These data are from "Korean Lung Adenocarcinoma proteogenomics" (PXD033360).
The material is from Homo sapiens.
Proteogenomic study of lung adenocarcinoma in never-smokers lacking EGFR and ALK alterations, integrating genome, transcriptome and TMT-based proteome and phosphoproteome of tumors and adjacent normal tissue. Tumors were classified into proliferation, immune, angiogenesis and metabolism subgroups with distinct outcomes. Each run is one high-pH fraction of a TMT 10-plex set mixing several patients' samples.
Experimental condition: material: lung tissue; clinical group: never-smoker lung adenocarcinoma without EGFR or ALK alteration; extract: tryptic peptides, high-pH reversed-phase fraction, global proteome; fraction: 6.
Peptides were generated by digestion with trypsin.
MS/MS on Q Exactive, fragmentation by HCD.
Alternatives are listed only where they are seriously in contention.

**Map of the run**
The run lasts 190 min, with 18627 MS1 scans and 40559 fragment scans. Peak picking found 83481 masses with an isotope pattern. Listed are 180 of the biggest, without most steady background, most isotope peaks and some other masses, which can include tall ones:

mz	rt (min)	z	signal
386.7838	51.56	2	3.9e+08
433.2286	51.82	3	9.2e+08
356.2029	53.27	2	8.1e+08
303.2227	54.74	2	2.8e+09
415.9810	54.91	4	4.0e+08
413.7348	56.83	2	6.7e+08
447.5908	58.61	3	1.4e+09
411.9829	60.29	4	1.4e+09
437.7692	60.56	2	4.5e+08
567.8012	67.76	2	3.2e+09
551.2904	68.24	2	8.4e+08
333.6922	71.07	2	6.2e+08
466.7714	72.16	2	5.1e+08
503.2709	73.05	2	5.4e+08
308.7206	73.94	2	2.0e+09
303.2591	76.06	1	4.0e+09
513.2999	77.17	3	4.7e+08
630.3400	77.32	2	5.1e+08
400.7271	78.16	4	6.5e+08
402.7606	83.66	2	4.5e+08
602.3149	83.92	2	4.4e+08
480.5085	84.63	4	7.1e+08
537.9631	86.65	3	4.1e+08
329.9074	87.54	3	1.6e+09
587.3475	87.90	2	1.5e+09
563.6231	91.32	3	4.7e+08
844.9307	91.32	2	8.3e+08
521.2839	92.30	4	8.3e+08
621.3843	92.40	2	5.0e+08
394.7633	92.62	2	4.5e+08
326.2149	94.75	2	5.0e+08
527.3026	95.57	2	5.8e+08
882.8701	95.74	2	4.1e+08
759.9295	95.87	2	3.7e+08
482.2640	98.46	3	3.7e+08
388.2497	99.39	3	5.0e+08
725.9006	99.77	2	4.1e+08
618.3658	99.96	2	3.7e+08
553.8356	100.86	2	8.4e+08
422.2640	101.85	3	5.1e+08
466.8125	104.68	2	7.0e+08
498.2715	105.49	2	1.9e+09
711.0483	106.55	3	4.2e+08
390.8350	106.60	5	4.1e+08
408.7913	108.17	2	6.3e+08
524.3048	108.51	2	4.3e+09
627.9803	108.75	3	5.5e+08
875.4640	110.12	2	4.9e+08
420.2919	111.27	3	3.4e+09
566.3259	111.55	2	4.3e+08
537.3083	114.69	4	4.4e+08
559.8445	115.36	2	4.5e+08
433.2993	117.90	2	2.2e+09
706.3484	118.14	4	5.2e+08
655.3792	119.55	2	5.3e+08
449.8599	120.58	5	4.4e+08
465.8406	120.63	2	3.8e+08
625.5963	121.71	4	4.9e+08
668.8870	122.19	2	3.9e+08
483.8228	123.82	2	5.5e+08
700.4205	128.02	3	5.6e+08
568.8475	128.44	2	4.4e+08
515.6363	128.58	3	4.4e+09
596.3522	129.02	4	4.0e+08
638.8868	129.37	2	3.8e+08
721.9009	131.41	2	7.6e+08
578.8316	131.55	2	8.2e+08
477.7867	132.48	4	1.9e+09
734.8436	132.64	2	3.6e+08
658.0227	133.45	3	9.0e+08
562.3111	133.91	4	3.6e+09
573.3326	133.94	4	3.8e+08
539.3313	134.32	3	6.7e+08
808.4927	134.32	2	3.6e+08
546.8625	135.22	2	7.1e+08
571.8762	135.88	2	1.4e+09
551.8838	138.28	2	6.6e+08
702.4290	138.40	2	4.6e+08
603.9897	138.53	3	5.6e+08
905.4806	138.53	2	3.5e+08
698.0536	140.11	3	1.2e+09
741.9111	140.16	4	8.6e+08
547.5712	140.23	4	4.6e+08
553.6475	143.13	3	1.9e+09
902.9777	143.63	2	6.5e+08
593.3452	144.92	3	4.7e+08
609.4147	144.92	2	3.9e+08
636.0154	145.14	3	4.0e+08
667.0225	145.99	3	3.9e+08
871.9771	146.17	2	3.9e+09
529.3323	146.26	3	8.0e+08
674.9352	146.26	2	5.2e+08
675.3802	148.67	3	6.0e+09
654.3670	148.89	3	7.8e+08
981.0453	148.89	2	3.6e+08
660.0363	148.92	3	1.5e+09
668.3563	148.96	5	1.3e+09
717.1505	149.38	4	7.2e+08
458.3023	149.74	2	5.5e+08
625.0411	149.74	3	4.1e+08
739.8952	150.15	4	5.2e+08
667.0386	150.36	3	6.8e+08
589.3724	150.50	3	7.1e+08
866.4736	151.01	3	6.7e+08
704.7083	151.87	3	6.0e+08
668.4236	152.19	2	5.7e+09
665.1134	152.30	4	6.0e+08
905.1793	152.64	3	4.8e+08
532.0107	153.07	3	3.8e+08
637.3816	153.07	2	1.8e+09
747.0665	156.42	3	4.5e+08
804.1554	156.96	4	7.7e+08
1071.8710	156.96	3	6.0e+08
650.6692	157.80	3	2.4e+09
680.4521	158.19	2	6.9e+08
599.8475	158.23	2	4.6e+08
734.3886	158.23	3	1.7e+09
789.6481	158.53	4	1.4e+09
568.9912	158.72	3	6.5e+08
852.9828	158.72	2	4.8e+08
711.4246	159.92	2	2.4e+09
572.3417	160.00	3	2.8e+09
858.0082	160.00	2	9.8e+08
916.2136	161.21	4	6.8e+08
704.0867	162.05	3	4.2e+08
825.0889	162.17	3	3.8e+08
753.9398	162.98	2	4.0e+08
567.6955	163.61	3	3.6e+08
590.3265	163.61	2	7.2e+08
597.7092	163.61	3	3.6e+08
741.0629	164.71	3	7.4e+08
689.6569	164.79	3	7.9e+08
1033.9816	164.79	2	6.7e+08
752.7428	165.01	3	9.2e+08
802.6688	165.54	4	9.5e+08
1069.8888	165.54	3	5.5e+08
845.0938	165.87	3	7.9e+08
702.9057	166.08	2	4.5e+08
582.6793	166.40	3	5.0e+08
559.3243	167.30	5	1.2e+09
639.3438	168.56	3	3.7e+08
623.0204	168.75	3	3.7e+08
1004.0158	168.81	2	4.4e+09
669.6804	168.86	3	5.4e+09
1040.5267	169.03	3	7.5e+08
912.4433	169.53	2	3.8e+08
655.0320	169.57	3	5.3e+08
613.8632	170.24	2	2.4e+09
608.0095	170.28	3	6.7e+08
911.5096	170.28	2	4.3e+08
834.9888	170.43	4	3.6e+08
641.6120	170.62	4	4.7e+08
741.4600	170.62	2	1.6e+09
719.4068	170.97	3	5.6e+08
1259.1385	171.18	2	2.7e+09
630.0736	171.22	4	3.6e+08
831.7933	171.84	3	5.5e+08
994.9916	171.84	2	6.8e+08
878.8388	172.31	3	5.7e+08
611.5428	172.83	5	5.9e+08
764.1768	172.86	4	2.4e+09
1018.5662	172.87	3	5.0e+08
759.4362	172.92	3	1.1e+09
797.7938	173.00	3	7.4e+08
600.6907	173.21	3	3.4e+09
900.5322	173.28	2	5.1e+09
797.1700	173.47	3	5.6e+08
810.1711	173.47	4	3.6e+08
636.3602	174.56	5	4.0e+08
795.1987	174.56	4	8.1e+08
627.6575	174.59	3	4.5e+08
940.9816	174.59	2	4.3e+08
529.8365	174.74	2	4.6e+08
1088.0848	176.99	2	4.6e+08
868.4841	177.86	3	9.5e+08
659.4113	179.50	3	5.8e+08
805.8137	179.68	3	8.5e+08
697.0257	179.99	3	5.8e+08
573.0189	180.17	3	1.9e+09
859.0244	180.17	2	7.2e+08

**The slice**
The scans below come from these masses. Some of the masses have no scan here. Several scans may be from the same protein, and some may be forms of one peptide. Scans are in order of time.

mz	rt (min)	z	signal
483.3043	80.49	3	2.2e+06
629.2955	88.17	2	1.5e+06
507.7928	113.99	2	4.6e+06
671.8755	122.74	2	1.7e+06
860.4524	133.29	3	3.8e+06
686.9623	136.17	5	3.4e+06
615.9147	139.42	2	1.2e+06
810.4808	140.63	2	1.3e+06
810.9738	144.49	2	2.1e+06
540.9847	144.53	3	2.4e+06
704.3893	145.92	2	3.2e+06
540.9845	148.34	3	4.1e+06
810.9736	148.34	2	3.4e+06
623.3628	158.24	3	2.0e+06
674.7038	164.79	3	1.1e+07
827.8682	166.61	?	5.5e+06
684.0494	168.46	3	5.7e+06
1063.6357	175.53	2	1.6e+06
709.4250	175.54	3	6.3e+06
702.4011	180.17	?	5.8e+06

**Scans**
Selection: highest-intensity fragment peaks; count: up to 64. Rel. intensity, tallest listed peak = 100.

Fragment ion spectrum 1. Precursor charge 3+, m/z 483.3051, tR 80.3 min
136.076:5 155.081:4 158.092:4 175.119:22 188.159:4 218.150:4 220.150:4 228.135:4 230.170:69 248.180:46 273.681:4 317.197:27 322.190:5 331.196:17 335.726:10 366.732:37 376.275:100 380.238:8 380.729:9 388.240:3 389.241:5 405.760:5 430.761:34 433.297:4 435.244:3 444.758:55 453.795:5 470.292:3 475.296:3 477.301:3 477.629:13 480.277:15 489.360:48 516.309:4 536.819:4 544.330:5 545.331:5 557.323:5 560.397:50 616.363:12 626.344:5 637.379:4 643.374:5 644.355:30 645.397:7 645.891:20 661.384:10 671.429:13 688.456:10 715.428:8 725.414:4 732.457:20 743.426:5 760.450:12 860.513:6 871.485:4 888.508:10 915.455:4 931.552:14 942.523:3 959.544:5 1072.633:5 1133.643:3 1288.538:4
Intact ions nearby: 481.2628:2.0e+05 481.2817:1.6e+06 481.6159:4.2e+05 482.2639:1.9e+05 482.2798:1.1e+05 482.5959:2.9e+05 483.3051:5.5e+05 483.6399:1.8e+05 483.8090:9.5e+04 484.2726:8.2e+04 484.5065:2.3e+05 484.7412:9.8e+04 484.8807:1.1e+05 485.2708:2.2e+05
Proposed peptides:
  [+229.1629]-RTSSVQALK[+229.1629] - 99%
From: Dystonin (DST, Q03001)
Fragment annotation: 228.135 is VQ internal; 230.170 is cleaved tag; 322.190 is b4-H2O^2; 331.196 is b4^2; 376.275 is y1; 380.729 is b5^2; 444.758 is b6^2; 470.292 is b2-NH3; 477.301 is p-H2O^3; 477.629 is p-NH3^3; 480.277 is b7^2; 489.360 is y2; 536.819 is b8^2; 557.323 is b3-NH3; 560.397 is y3; 643.374 is b4-H2O; 644.355 is b4-NH3; 661.384 is b4; 671.429 is y4-NH3; 688.456 is y4; 732.457 is a5; 743.426 is b5-NH3; 760.450 is b5; 860.513 is a6; 871.485 is b6-NH3; 888.508 is b6; 931.552 is a7; 942.523 is b7-NH3; 959.544 is b7; 1072.633 is b8

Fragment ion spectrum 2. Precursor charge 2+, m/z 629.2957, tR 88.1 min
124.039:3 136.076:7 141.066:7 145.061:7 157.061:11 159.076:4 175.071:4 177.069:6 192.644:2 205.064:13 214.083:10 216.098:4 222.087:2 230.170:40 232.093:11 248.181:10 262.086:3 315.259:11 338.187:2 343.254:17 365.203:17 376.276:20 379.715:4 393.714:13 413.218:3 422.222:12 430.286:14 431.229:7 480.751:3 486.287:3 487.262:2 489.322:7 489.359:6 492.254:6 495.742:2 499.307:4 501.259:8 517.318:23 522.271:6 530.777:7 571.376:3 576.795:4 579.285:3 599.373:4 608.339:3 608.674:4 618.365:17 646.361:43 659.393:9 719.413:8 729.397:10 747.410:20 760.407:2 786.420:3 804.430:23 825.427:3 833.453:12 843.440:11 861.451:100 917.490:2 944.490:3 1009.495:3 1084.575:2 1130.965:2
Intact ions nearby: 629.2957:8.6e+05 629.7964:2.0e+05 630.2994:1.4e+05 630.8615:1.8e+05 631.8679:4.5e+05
Proposed peptides:
  [+229.1629]-LSSETGGM[+15.9949]GSS - 99%
From: Poly(rC)-binding protein 2 (PCBP2, Q15366)
Fragment annotation: 141.066 is TG-H2O internal; 145.061 is GS internal; 159.076 is TG internal; 175.071 is y2-H2O; 177.069 is GM[+15.9949]-CO internal; 205.064 is GM[+15.9949] internal; 216.098 is TGG internal; 230.170 is cleaved tag; 232.093 is y3-H2O; 262.086 is GGM[+15.9949] internal; 315.259 is a1; 343.254 is b1; 430.286 is b2; 489.322 is a3; 499.307 is b3-H2O; 517.318 is b3; 618.365 is a4; 646.361 is b4; 719.413 is a5; 729.397 is b5-H2O; 747.410 is b5; 786.420 is b6-H2O; 804.430 is b6; 833.453 is a7; 843.440 is b7-H2O; 861.451 is b7; 944.490 is b8-CH4SO

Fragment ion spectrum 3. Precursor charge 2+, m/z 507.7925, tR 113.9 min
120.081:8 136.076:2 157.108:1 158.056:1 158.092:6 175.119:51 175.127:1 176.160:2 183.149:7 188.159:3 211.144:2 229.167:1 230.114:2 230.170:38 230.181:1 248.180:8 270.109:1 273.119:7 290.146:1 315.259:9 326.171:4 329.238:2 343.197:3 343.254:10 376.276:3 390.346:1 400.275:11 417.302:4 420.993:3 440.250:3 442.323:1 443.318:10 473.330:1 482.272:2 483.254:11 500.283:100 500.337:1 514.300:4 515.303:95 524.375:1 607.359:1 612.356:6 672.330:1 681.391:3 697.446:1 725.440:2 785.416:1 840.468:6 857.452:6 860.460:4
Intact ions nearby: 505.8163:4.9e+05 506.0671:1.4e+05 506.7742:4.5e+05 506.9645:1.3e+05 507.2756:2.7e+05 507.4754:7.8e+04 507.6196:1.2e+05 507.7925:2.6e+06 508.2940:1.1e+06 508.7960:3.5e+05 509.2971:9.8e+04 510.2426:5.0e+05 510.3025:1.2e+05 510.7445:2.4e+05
Proposed peptides:
  [+229.1629]-IGDPLDR - 99%
From: Mitochondrial 10-formyltetrahydrofolate dehydrogenase (ALDH1L2, Q3SY69)
Fragment annotation: 157.108 is y1-H2O; 158.092 is y1-NH3; 175.119 is y1; 183.149 is PL-CO internal; 211.144 is PL internal; 230.170 is cleaved tag; 270.109 is GDP internal; 273.119 is y2-NH3; 290.146 is y2; 315.259 is a1; 326.171 is DPL internal; 343.254 is b1; 400.275 is b2; 482.272 is y4-H2O; 483.254 is y4-NH3; 500.283 is y4; 515.303 is b3; 612.356 is b4; 672.330 is y6; 697.446 is a5; 725.440 is b5; 840.468 is b6

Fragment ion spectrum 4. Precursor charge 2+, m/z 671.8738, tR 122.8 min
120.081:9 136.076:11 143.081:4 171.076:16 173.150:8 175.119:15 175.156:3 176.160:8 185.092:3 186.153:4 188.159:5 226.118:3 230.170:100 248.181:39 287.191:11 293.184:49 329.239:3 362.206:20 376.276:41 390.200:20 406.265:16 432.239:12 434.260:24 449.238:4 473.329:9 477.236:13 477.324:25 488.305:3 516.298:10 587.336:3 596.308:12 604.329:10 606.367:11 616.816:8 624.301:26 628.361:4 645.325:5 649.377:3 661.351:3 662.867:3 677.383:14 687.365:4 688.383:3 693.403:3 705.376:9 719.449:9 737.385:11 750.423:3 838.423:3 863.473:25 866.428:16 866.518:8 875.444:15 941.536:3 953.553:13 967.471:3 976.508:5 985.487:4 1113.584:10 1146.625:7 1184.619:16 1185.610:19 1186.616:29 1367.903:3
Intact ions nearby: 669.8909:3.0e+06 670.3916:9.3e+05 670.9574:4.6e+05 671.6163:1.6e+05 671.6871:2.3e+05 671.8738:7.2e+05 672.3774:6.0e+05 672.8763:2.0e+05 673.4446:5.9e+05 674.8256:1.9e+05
Proposed peptides:
  [+229.1629]-C[+57.0215]SFLETK[+229.1629] - 99%
From: Dystonin (DST, Q03001)
Fragment annotation: 120.081 is imm(F); 230.170 is cleaved tag; 362.206 is a1; 376.276 is y1; 390.200 is b1; 449.238 is a2; 477.236 is b2; 477.324 is y2; 596.308 is a3; 606.367 is y3; 624.301 is b3; 662.867 is p-H2O^2; 719.449 is y4; 737.385 is b4; 866.428 is b5; 866.518 is y5; 953.553 is y6; 967.471 is b6

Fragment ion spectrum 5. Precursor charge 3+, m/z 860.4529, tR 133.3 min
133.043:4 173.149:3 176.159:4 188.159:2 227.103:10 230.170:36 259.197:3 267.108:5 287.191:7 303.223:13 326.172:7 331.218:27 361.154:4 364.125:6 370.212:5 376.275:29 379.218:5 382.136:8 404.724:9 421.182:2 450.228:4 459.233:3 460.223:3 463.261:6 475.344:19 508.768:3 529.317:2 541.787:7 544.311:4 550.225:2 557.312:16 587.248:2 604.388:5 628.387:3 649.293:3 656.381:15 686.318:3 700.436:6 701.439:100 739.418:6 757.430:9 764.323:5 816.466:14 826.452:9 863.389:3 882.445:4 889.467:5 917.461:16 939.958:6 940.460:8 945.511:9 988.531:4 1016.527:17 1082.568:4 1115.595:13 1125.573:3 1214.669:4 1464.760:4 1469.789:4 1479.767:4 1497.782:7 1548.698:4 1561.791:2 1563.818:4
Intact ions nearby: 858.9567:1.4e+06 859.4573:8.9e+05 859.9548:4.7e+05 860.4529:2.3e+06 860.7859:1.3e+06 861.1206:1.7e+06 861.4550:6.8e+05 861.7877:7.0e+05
Proposed peptides:
  [+229.1629]-TPEVTC[+57.0215]VVVD[-18.0106]VSHEDPEVK[+229.1629] - 45%
  [+229.1629]-TPEVTC[+57.0215]VVVDVS[-18.0106]HEDPEVK[+229.1629] - 40%
From: Immunoglobulin gamma-1 heavy chain (P0DOX5) (or a close relative)
Fragment annotation (best match): 133.043 is imm(C(cam)); 227.103 is PE internal; 230.170 is cleaved tag; 267.108 is HE internal; 303.223 is a1; 326.172 is PEV internal; 331.218 is b1; 361.154 is VTC[+57.0215] internal; 364.125 is HED-H2O internal; 376.275 is y1; 382.136 is HED internal; 421.182 is D[-18.0106]VSH internal; 460.223 is VTC[+57.0215]V internal; 475.344 is y2; 529.317 is a3; 541.787 is y7^2; 557.312 is b3; 587.248 is PEVTC[+57.0215] internal; 604.388 is y3; 628.387 is a4; 656.381 is b4; 686.318 is PEVTC[+57.0215]V internal; 701.439 is y4; 739.418 is b5-H2O; 757.430 is b5; 816.466 is y5; 882.445 is b14^2; 889.467 is a6; 917.461 is b6; 939.958 is b15^2; 940.460 is b15^2+i; 945.511 is y6; 988.531 is a7; 1016.527 is b7; 1082.568 is y7; 1115.595 is b8; 1214.669 is b9; 1464.760 is y11; 1469.789 is a12; 1479.767 is b12-H2O; 1497.782 is b12; 1563.818 is y12

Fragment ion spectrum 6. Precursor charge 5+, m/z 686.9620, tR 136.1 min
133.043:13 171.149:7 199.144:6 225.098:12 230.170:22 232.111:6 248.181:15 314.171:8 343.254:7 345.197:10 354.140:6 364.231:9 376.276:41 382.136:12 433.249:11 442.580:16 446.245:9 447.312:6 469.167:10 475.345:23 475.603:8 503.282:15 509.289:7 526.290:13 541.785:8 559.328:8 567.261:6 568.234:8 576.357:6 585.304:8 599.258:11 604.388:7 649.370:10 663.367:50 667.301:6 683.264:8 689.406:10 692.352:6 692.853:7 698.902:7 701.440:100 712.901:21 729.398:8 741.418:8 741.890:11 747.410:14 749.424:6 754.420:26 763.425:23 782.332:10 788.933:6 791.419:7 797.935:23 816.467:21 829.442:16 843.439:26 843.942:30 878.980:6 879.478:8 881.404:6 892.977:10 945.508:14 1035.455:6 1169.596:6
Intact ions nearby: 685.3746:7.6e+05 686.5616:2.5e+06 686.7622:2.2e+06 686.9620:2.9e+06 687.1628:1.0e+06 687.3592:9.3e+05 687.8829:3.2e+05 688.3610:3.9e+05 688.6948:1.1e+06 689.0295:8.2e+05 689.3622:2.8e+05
Proposed peptides:
  [+229.1629]-DTLM[+15.9949]ISRTPEVTC[+57.0215]VVVDVSHEDPEVK[+229.1629] as its M+1 isotope - 90%
  [+229.1629]-DTLMISRTP[+15.9949]EVTC[+57.0215]VVVDVSHEDPEVK[+229.1629] as its M+1 isotope - 5%
From: Immunoglobulin gamma-1 heavy chain (P0DOX5) (or a close relative)
Fragment annotation (best match): 133.043 is imm(C(cam)); 230.170 is cleaved tag; 314.171 is VVD internal; 345.197 is b1; 354.140 is SHE internal; 376.276 is y1; 382.136 is HED internal; 446.245 is b2; 469.167 is SHED internal; 475.345 is y2; 541.785 is y7^2; 559.328 is b3; 585.304 is y8^2; 604.388 is y3; 692.352 is y10^2; 692.853 is y10^2+i; 701.440 is y4; 741.890 is y11^2; 791.419 is y12^2; 816.467 is y5; 945.508 is y6; 1169.596 is y8

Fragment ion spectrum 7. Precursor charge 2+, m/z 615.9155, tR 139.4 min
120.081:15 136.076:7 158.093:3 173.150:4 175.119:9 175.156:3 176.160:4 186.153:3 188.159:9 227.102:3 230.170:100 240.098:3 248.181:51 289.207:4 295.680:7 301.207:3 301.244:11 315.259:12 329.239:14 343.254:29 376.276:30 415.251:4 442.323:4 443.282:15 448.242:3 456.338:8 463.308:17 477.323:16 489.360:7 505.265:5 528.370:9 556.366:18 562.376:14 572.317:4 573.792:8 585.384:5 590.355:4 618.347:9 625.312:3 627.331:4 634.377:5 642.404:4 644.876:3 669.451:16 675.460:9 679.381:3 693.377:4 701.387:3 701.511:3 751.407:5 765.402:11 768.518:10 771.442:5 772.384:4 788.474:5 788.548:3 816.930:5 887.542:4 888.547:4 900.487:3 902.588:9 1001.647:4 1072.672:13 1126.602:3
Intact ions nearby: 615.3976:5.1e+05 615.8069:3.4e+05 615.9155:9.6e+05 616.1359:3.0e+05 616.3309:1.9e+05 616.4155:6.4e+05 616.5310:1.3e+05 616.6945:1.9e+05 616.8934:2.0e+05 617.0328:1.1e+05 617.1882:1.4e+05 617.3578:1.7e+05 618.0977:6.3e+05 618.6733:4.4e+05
Proposed peptides:
  [+229.1629]-VNLLVSK[+229.1629] - 99%
From: Dystonin (DST, Q03001)
Fragment annotation: 230.170 is cleaved tag; 301.244 is a1; 329.239 is b1; 376.276 is y1; 443.282 is b2; 463.308 is y2; 528.370 is a3; 556.366 is b3; 562.376 is y3; 669.451 is b4; 675.460 is y4; 768.518 is b5; 788.548 is y5; 902.588 is y6

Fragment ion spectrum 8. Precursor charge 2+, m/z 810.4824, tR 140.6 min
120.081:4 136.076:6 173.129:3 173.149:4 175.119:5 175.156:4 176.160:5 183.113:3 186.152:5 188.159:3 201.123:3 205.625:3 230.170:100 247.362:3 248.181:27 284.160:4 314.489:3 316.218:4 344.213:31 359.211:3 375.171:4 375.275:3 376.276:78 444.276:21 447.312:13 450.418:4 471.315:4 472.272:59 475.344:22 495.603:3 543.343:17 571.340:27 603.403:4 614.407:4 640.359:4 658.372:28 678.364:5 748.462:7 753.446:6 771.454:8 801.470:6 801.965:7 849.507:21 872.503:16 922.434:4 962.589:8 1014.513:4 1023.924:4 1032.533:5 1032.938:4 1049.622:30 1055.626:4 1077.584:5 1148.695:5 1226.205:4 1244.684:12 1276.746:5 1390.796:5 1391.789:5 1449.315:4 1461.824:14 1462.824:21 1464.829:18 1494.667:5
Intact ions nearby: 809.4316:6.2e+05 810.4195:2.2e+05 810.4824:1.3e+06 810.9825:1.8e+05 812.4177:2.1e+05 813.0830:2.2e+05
Proposed peptides:
  [+229.1629]-NQVSLTC[+57.0215]LVK[+229.1629] - 99%
From: Immunoglobulin gamma-1 heavy chain (P0DOX5) (or a close relative)
Fragment annotation: 173.129 is SL-CO internal; 183.113 is SL-H2O internal; 201.123 is SL internal; 230.170 is cleaved tag; 316.218 is a1; 344.213 is b1; 375.171 is LTC[+57.0215] internal; 376.276 is y1; 444.276 is a2; 472.272 is b2; 475.344 is y2; 543.343 is a3; 571.340 is b3; 640.359 is b4-H2O; 658.372 is b4; 748.462 is y4; 753.446 is b5-H2O; 771.454 is b5; 801.470 is p-H2O^2; 801.965 is p-NH3^2; 849.507 is y5; 872.503 is b6; 962.589 is y6; 1032.533 is b7; 1049.622 is y7; 1148.695 is y8; 1244.684 is b9; 1276.746 is y9

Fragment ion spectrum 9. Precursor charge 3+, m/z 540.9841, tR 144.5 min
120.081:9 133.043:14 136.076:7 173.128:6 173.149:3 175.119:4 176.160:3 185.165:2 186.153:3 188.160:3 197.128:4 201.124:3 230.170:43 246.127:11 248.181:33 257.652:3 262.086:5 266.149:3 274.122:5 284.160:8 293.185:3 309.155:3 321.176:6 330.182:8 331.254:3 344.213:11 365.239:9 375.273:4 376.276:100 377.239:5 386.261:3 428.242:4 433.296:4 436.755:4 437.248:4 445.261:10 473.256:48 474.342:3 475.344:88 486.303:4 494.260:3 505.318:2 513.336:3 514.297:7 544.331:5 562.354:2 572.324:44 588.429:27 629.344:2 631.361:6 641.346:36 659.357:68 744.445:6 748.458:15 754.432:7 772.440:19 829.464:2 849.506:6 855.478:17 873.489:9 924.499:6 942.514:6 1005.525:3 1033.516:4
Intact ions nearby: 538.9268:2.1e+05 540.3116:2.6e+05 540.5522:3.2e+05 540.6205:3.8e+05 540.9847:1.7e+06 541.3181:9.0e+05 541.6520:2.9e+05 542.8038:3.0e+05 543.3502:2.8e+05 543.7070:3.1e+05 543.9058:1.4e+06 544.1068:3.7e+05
Against scan 8, this peptide measures about 0.98 Da heavier. Shared peaks include scan 8's b1, y1, y2, y4 and y5. Moved by the same mass: that scan's b2 to 473.256, b3 to 572.324, b4 to 659.357, b5 to 772.440, b6 to 873.489.
Proposed peptides:
  [+229.1629]-NQ[+0.9840]VSLTC[+57.0215]LVK[+229.1629] - 95%
  [+229.1629]-N[+0.9840]QVSLTC[+57.0215]LVK[+229.1629] - 5%
From: Immunoglobulin gamma-1 heavy chain (P0DOX5) (or a close relative)
Fragment annotation (best match): 133.043 is imm(C(cam)); 173.128 is SL-CO internal; 201.124 is SL internal; 230.170 is cleaved tag; 246.127 is C[+57.0215]L-CO internal; 262.086 is TC[+57.0215] internal; 274.122 is C[+57.0215]L internal; 344.213 is b1; 376.276 is y1; 445.261 is a2; 473.256 is b2; 475.344 is y2; 544.331 is a3; 572.324 is b3; 588.429 is y3; 631.361 is a4; 641.346 is b4-H2O; 659.357 is b4; 744.445 is a5; 748.458 is y4; 754.432 is b5-H2O; 772.440 is b5; 849.506 is y5; 855.478 is b6-H2O; 873.489 is b6; 1005.525 is a7; 1033.516 is b7

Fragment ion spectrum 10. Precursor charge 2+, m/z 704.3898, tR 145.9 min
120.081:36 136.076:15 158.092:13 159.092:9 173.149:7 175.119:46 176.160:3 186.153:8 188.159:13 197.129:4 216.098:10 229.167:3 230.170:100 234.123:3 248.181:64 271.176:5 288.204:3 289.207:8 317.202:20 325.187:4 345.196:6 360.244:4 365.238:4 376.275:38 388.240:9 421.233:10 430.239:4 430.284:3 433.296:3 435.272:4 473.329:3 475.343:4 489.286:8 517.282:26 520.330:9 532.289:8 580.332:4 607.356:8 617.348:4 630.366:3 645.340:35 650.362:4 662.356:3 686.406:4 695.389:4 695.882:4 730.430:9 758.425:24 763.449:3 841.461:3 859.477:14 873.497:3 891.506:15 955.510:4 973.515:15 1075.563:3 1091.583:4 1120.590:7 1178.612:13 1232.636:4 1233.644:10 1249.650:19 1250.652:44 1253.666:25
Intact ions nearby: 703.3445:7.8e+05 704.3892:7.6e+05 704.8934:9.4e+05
Proposed peptides:
  [+229.1629]-SAEQLTNFLR - 99%
From: Protein furry homolog (FRY, Q5TBA9)
Fragment annotation: 120.081 is imm(F); 158.092 is y1-NH3; 175.119 is y1; 216.098 is TN internal; 230.170 is cleaved tag; 271.176 is y2-NH3; 288.204 is y2; 289.207 is a1; 317.202 is b1; 360.244 is a2; 388.240 is b2; 435.272 is y3; 489.286 is a3; 517.282 is b3; 532.289 is y4-NH3; 617.348 is a4; 645.340 is b4; 650.362 is y5; 695.389 is p-H2O^2; 695.882 is p-NH3^2; 730.430 is a5; 758.425 is b5; 763.449 is y6; 841.461 is b6-H2O; 859.477 is b6; 873.497 is y7-H2O; 891.506 is y7; 955.510 is b7-H2O; 973.515 is b7; 1091.583 is y9; 1120.590 is b8

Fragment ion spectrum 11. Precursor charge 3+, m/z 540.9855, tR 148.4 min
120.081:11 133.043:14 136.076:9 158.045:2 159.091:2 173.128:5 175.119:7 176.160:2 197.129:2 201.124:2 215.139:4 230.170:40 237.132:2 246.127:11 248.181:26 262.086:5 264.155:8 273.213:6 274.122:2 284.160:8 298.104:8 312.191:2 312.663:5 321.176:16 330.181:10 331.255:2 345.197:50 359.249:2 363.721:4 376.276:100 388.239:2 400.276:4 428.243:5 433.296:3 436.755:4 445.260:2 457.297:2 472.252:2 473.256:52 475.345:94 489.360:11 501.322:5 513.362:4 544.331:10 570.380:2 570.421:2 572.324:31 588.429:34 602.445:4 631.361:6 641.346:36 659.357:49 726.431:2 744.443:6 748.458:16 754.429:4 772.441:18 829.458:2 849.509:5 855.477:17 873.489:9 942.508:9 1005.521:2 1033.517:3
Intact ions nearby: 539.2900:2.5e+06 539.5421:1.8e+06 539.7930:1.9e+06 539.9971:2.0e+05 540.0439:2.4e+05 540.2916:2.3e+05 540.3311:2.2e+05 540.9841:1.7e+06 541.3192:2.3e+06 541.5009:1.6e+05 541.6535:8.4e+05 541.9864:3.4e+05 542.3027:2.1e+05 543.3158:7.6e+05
The same precursor as scan 9, but 4 min later. A modification may sit on another residue here, which would move the fragments between the two sites. Shared peaks include scan 9's b5, b6, b7, y1, y2, y3, y4 and y5.
Proposed peptides:
  [+229.1629]-N[+0.9840]QVSLTC[+57.0215]LVK[+229.1629] - 99%
From: Immunoglobulin gamma-1 heavy chain (P0DOX5) (or a close relative)
Fragment annotation: 133.043 is imm(C(cam)); 173.128 is SL-CO internal; 197.129 is LT-H2O internal; 201.124 is SL internal; 215.139 is LT internal; 230.170 is cleaved tag; 246.127 is C[+57.0215]L-CO internal; 262.086 is TC[+57.0215] internal; 274.122 is C[+57.0215]L internal; 345.197 is b1; 359.249 is y1-NH3; 376.276 is y1; 445.260 is a2; 473.256 is b2; 475.345 is y2; 544.331 is a3; 570.421 is y3-H2O; 572.324 is b3; 588.429 is y3; 631.361 is a4; 641.346 is b4-H2O; 659.357 is b4; 744.443 is a5; 748.458 is y4; 754.429 is b5-H2O; 772.441 is b5; 849.509 is y5; 855.477 is b6-H2O; 873.489 is b6; 1005.521 is a7; 1033.517 is b7

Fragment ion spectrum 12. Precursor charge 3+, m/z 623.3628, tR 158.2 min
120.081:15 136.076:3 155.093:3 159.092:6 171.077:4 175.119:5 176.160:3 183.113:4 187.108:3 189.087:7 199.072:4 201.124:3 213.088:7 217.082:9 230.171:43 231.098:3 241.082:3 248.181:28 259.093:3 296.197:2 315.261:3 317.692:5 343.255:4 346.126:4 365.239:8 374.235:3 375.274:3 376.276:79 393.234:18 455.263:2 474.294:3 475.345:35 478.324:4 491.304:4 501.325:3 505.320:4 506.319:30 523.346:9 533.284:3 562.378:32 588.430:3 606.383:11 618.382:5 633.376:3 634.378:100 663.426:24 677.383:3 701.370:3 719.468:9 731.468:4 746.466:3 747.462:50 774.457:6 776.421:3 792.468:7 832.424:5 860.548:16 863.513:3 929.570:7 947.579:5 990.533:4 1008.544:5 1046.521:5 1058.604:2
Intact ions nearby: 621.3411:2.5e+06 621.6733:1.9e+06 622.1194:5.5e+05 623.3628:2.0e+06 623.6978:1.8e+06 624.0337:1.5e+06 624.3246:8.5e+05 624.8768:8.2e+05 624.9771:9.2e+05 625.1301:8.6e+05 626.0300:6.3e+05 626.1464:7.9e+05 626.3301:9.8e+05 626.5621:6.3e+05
Proposed peptides:
  [+229.1629]-YLQILSEETSVK[+229.1629] - 99%
From: Interferon-induced, double-stranded RNA-activated protein kinase (EIF2AK2, P19525)
Fragment annotation: 136.076 is imm(Y); 171.077 is TS-H2O internal; 183.113 is LS-H2O internal; 187.108 is SV internal; 189.087 is TS internal; 199.072 is SE-H2O internal; 201.124 is LS internal; 213.088 is ET-H2O internal; 217.082 is SE internal; 230.171 is cleaved tag; 231.098 is ET internal; 241.082 is EE-H2O internal; 259.093 is EE internal; 346.126 is SEE internal; 365.239 is a1; 376.276 is y1; 393.234 is b1; 475.345 is y2; 478.324 is a2; 506.319 is b2; 562.378 is y3; 606.383 is a3; 634.378 is b3; 663.426 is y4; 719.468 is a4; 747.462 is b4; 774.457 is y5-H2O; 792.468 is y5; 860.548 is b5; 929.570 is b6-H2O; 947.579 is b6; 990.533 is y7-H2O; 1008.544 is y7; 1058.604 is b7-H2O

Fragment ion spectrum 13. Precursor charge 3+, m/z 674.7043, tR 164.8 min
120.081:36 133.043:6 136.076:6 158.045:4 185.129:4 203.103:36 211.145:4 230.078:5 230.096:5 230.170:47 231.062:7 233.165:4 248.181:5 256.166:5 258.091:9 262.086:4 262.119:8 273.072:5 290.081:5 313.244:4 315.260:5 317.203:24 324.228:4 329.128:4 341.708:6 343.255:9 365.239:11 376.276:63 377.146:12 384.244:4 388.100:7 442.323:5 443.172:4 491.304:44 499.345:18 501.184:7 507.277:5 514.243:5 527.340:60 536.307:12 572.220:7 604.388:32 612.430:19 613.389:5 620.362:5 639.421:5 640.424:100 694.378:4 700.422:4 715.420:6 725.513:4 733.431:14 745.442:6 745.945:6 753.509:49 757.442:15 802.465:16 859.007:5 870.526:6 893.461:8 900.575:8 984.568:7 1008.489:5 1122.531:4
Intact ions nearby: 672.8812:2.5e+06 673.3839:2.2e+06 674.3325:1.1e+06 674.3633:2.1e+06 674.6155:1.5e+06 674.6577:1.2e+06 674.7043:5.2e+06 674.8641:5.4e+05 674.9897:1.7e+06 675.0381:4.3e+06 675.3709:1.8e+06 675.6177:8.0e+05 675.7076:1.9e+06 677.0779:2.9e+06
Proposed peptides:
  [+229.1629]-SPLIIFNDC[+57.0215]ELDK[+229.1629] - 99%
From: Mitochondrial 10-formyltetrahydrofolate dehydrogenase (ALDH1L2, Q3SY69)
Fragment annotation: 120.081 is imm(F); 133.043 is imm(C(cam)); 211.145 is PL internal; 230.078 is ND internal; 230.170 is cleaved tag; 262.086 is C[+57.0215]E-CO internal; 262.119 is FN internal; 290.081 is C[+57.0215]E internal; 317.203 is b1; 324.228 is PLI internal; 376.276 is y1; 377.146 is FND internal; 491.304 is y2; 499.345 is a3; 527.340 is b3; 604.388 is y3; 612.430 is a4; 640.424 is b4; 715.420 is y4-H2O; 725.513 is a5; 733.431 is y4; 753.509 is b5; 893.461 is y5; 900.575 is b6; 1008.489 is y6; 1122.531 is y7

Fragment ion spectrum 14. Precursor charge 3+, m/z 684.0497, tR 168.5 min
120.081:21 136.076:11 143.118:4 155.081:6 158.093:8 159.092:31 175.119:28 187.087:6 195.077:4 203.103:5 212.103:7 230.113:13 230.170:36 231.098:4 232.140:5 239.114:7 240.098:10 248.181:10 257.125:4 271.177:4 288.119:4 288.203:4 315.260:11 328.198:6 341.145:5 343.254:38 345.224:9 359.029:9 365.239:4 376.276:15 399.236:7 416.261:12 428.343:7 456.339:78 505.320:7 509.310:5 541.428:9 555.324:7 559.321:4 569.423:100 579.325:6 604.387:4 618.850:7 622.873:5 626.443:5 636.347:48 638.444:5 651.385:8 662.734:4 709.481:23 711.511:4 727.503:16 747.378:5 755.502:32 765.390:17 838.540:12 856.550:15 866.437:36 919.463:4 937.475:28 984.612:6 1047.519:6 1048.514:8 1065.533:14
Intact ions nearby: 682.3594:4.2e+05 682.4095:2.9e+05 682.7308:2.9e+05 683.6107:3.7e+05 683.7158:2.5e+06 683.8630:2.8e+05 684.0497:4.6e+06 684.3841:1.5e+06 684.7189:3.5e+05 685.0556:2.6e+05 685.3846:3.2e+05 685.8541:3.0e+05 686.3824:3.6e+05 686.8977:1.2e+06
Proposed peptides:
  [+229.1629]-LLLWTQQATEGYAGIR as its M+1 isotope - 99%
From: Dystonin (DST, Q03001)
Fragment annotation: 136.076 is imm(Y); 158.093 is y1-NH3; 159.092 is imm(W); 175.119 is y1; 203.103 is TE-CO internal; 212.103 is TQ-H2O internal; 230.113 is TQ internal; 230.170 is cleaved tag; 231.098 is TE internal; 257.125 is QQ internal; 271.177 is y2-NH3; 288.119 is TEG internal; 288.203 is y2; 315.260 is a1; 328.198 is y3-NH3; 343.254 is b1; 345.224 is y3; 399.236 is y4-NH3; 416.261 is y4; 428.343 is a2; 456.339 is b2; 541.428 is a3; 569.423 is b3; 579.325 is y5; 636.347 is y6; 727.503 is a4; 747.378 is y7-H2O; 755.502 is b4; 765.390 is y7; 838.540 is b5-H2O; 856.550 is b5; 866.437 is y8; 919.463 is y9-H2O; 937.475 is y9; 984.612 is b6; 1047.519 is y10-H2O; 1048.514 is y10-NH3; 1065.533 is y10

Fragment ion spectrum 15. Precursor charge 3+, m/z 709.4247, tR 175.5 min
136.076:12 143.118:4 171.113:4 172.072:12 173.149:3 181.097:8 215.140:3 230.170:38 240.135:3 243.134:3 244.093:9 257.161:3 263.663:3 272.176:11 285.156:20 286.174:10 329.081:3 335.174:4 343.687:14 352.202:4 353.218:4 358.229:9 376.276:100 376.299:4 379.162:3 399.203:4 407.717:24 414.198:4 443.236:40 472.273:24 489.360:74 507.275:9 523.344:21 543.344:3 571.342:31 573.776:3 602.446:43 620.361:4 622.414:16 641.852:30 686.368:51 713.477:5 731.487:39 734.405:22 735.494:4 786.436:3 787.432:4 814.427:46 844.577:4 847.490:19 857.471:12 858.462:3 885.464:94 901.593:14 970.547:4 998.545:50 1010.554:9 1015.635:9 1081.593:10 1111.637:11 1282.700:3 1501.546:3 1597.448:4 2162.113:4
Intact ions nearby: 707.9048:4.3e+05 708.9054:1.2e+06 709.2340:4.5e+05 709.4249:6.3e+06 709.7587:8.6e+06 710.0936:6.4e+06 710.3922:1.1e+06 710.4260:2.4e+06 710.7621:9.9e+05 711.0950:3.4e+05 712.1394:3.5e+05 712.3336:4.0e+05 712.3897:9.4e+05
Proposed peptides:
  [+229.1629]-QNVDQALLNGLELLK[+229.1629] - 99%
From: Dystonin (DST, Q03001)
Fragment annotation: 143.118 is GL-CO internal; 171.113 is GL internal; 172.072 is NG internal; 215.140 is LE-CO internal; 230.170 is cleaved tag; 243.134 is LE internal; 244.093 is DQ internal; 285.156 is LNG internal; 358.229 is b1; 376.276 is y1; 414.198 is VDQA internal; 472.273 is b2; 489.360 is y2; 543.344 is a3; 571.342 is b3; 602.446 is y3; 686.368 is b4; 713.477 is y4-H2O; 731.487 is y4; 786.436 is a5; 814.427 is b5; 844.577 is y5; 857.471 is a6; 885.464 is b6; 901.593 is y6; 970.547 is a7; 998.545 is b7; 1015.635 is y7; 1111.637 is b8; 1282.700 is b10

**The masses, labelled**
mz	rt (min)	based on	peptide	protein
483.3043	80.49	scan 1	[+229.1629]-RTSSVQALK[+229.1629]	DST
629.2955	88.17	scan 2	[+229.1629]-LSSETGGM[+15.9949]GSS	PCBP2
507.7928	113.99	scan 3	[+229.1629]-IGDPLDR	ALDH1L2
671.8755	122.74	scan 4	[+229.1629]-C[+57.0215]SFLETK[+229.1629]	DST
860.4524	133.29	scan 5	[+229.1629]-TPEVTC[+57.0215]VVVD[-18.0106]VSHEDPEVK[+229.1629] (site uncertain)	Immunoglobulin gamma-1 heavy chain (P0DOX5) (or a close relative)
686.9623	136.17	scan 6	[+229.1629]-DTLM[+15.9949]ISRTPEVTC[+57.0215]VVVDVSHEDPEVK[+229.1629] as its M+1 isotope (site uncertain)	Immunoglobulin gamma-1 heavy chain (P0DOX5) (or a close relative)
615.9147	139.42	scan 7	[+229.1629]-VNLLVSK[+229.1629]	DST
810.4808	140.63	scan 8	[+229.1629]-NQVSLTC[+57.0215]LVK[+229.1629]	Immunoglobulin gamma-1 heavy chain (P0DOX5) (or a close relative)
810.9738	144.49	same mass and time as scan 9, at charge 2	[+229.1629]-NQ[+0.9840]VSLTC[+57.0215]LVK[+229.1629] (site uncertain)	Immunoglobulin gamma-1 heavy chain (P0DOX5) (or a close relative)
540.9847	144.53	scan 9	[+229.1629]-NQ[+0.9840]VSLTC[+57.0215]LVK[+229.1629] (site uncertain)	Immunoglobulin gamma-1 heavy chain (P0DOX5) (or a close relative)
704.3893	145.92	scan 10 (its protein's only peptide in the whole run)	[+229.1629]-SAEQLTNFLR	FRY (rests on one peptide)
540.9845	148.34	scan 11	[+229.1629]-N[+0.9840]QVSLTC[+57.0215]LVK[+229.1629]	Immunoglobulin gamma-1 heavy chain (P0DOX5) (or a close relative)
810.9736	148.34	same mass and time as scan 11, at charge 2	[+229.1629]-N[+0.9840]QVSLTC[+57.0215]LVK[+229.1629]	Immunoglobulin gamma-1 heavy chain (P0DOX5) (or a close relative)
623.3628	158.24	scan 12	[+229.1629]-YLQILSEETSVK[+229.1629]	EIF2AK2
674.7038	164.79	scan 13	[+229.1629]-SPLIIFNDC[+57.0215]ELDK[+229.1629]	ALDH1L2
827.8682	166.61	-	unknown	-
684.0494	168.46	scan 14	[+229.1629]-LLLWTQQATEGYAGIR as its M+1 isotope	DST
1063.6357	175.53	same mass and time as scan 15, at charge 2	[+229.1629]-QNVDQALLNGLELLK[+229.1629]	DST
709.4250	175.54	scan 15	[+229.1629]-QNVDQALLNGLELLK[+229.1629]	DST
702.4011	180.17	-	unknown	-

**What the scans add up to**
- Scans 1, 4, 7, 14 and 15: 5 peptides of Dystonin (DST, Q03001). These scans cover residues 157-172, 5163-5169, 5665-5679, 6867-6875 and 7145-7151 of its 7570 residues.
- Scans 3 and 13: 2 peptides of Mitochondrial 10-formyltetrahydrofolate dehydrogenase (ALDH1L2, Q3SY69). These scans cover residues 699-711 and 757-763 of its 923 residues.
- Scans 5, 6, 8, 9 and 11: 3 peptides of Immunoglobulin gamma-1 heavy chain (P0DOX5). These scans cover residues 251-276 and 363-372 of its 449 residues. Each could also come from a close relative.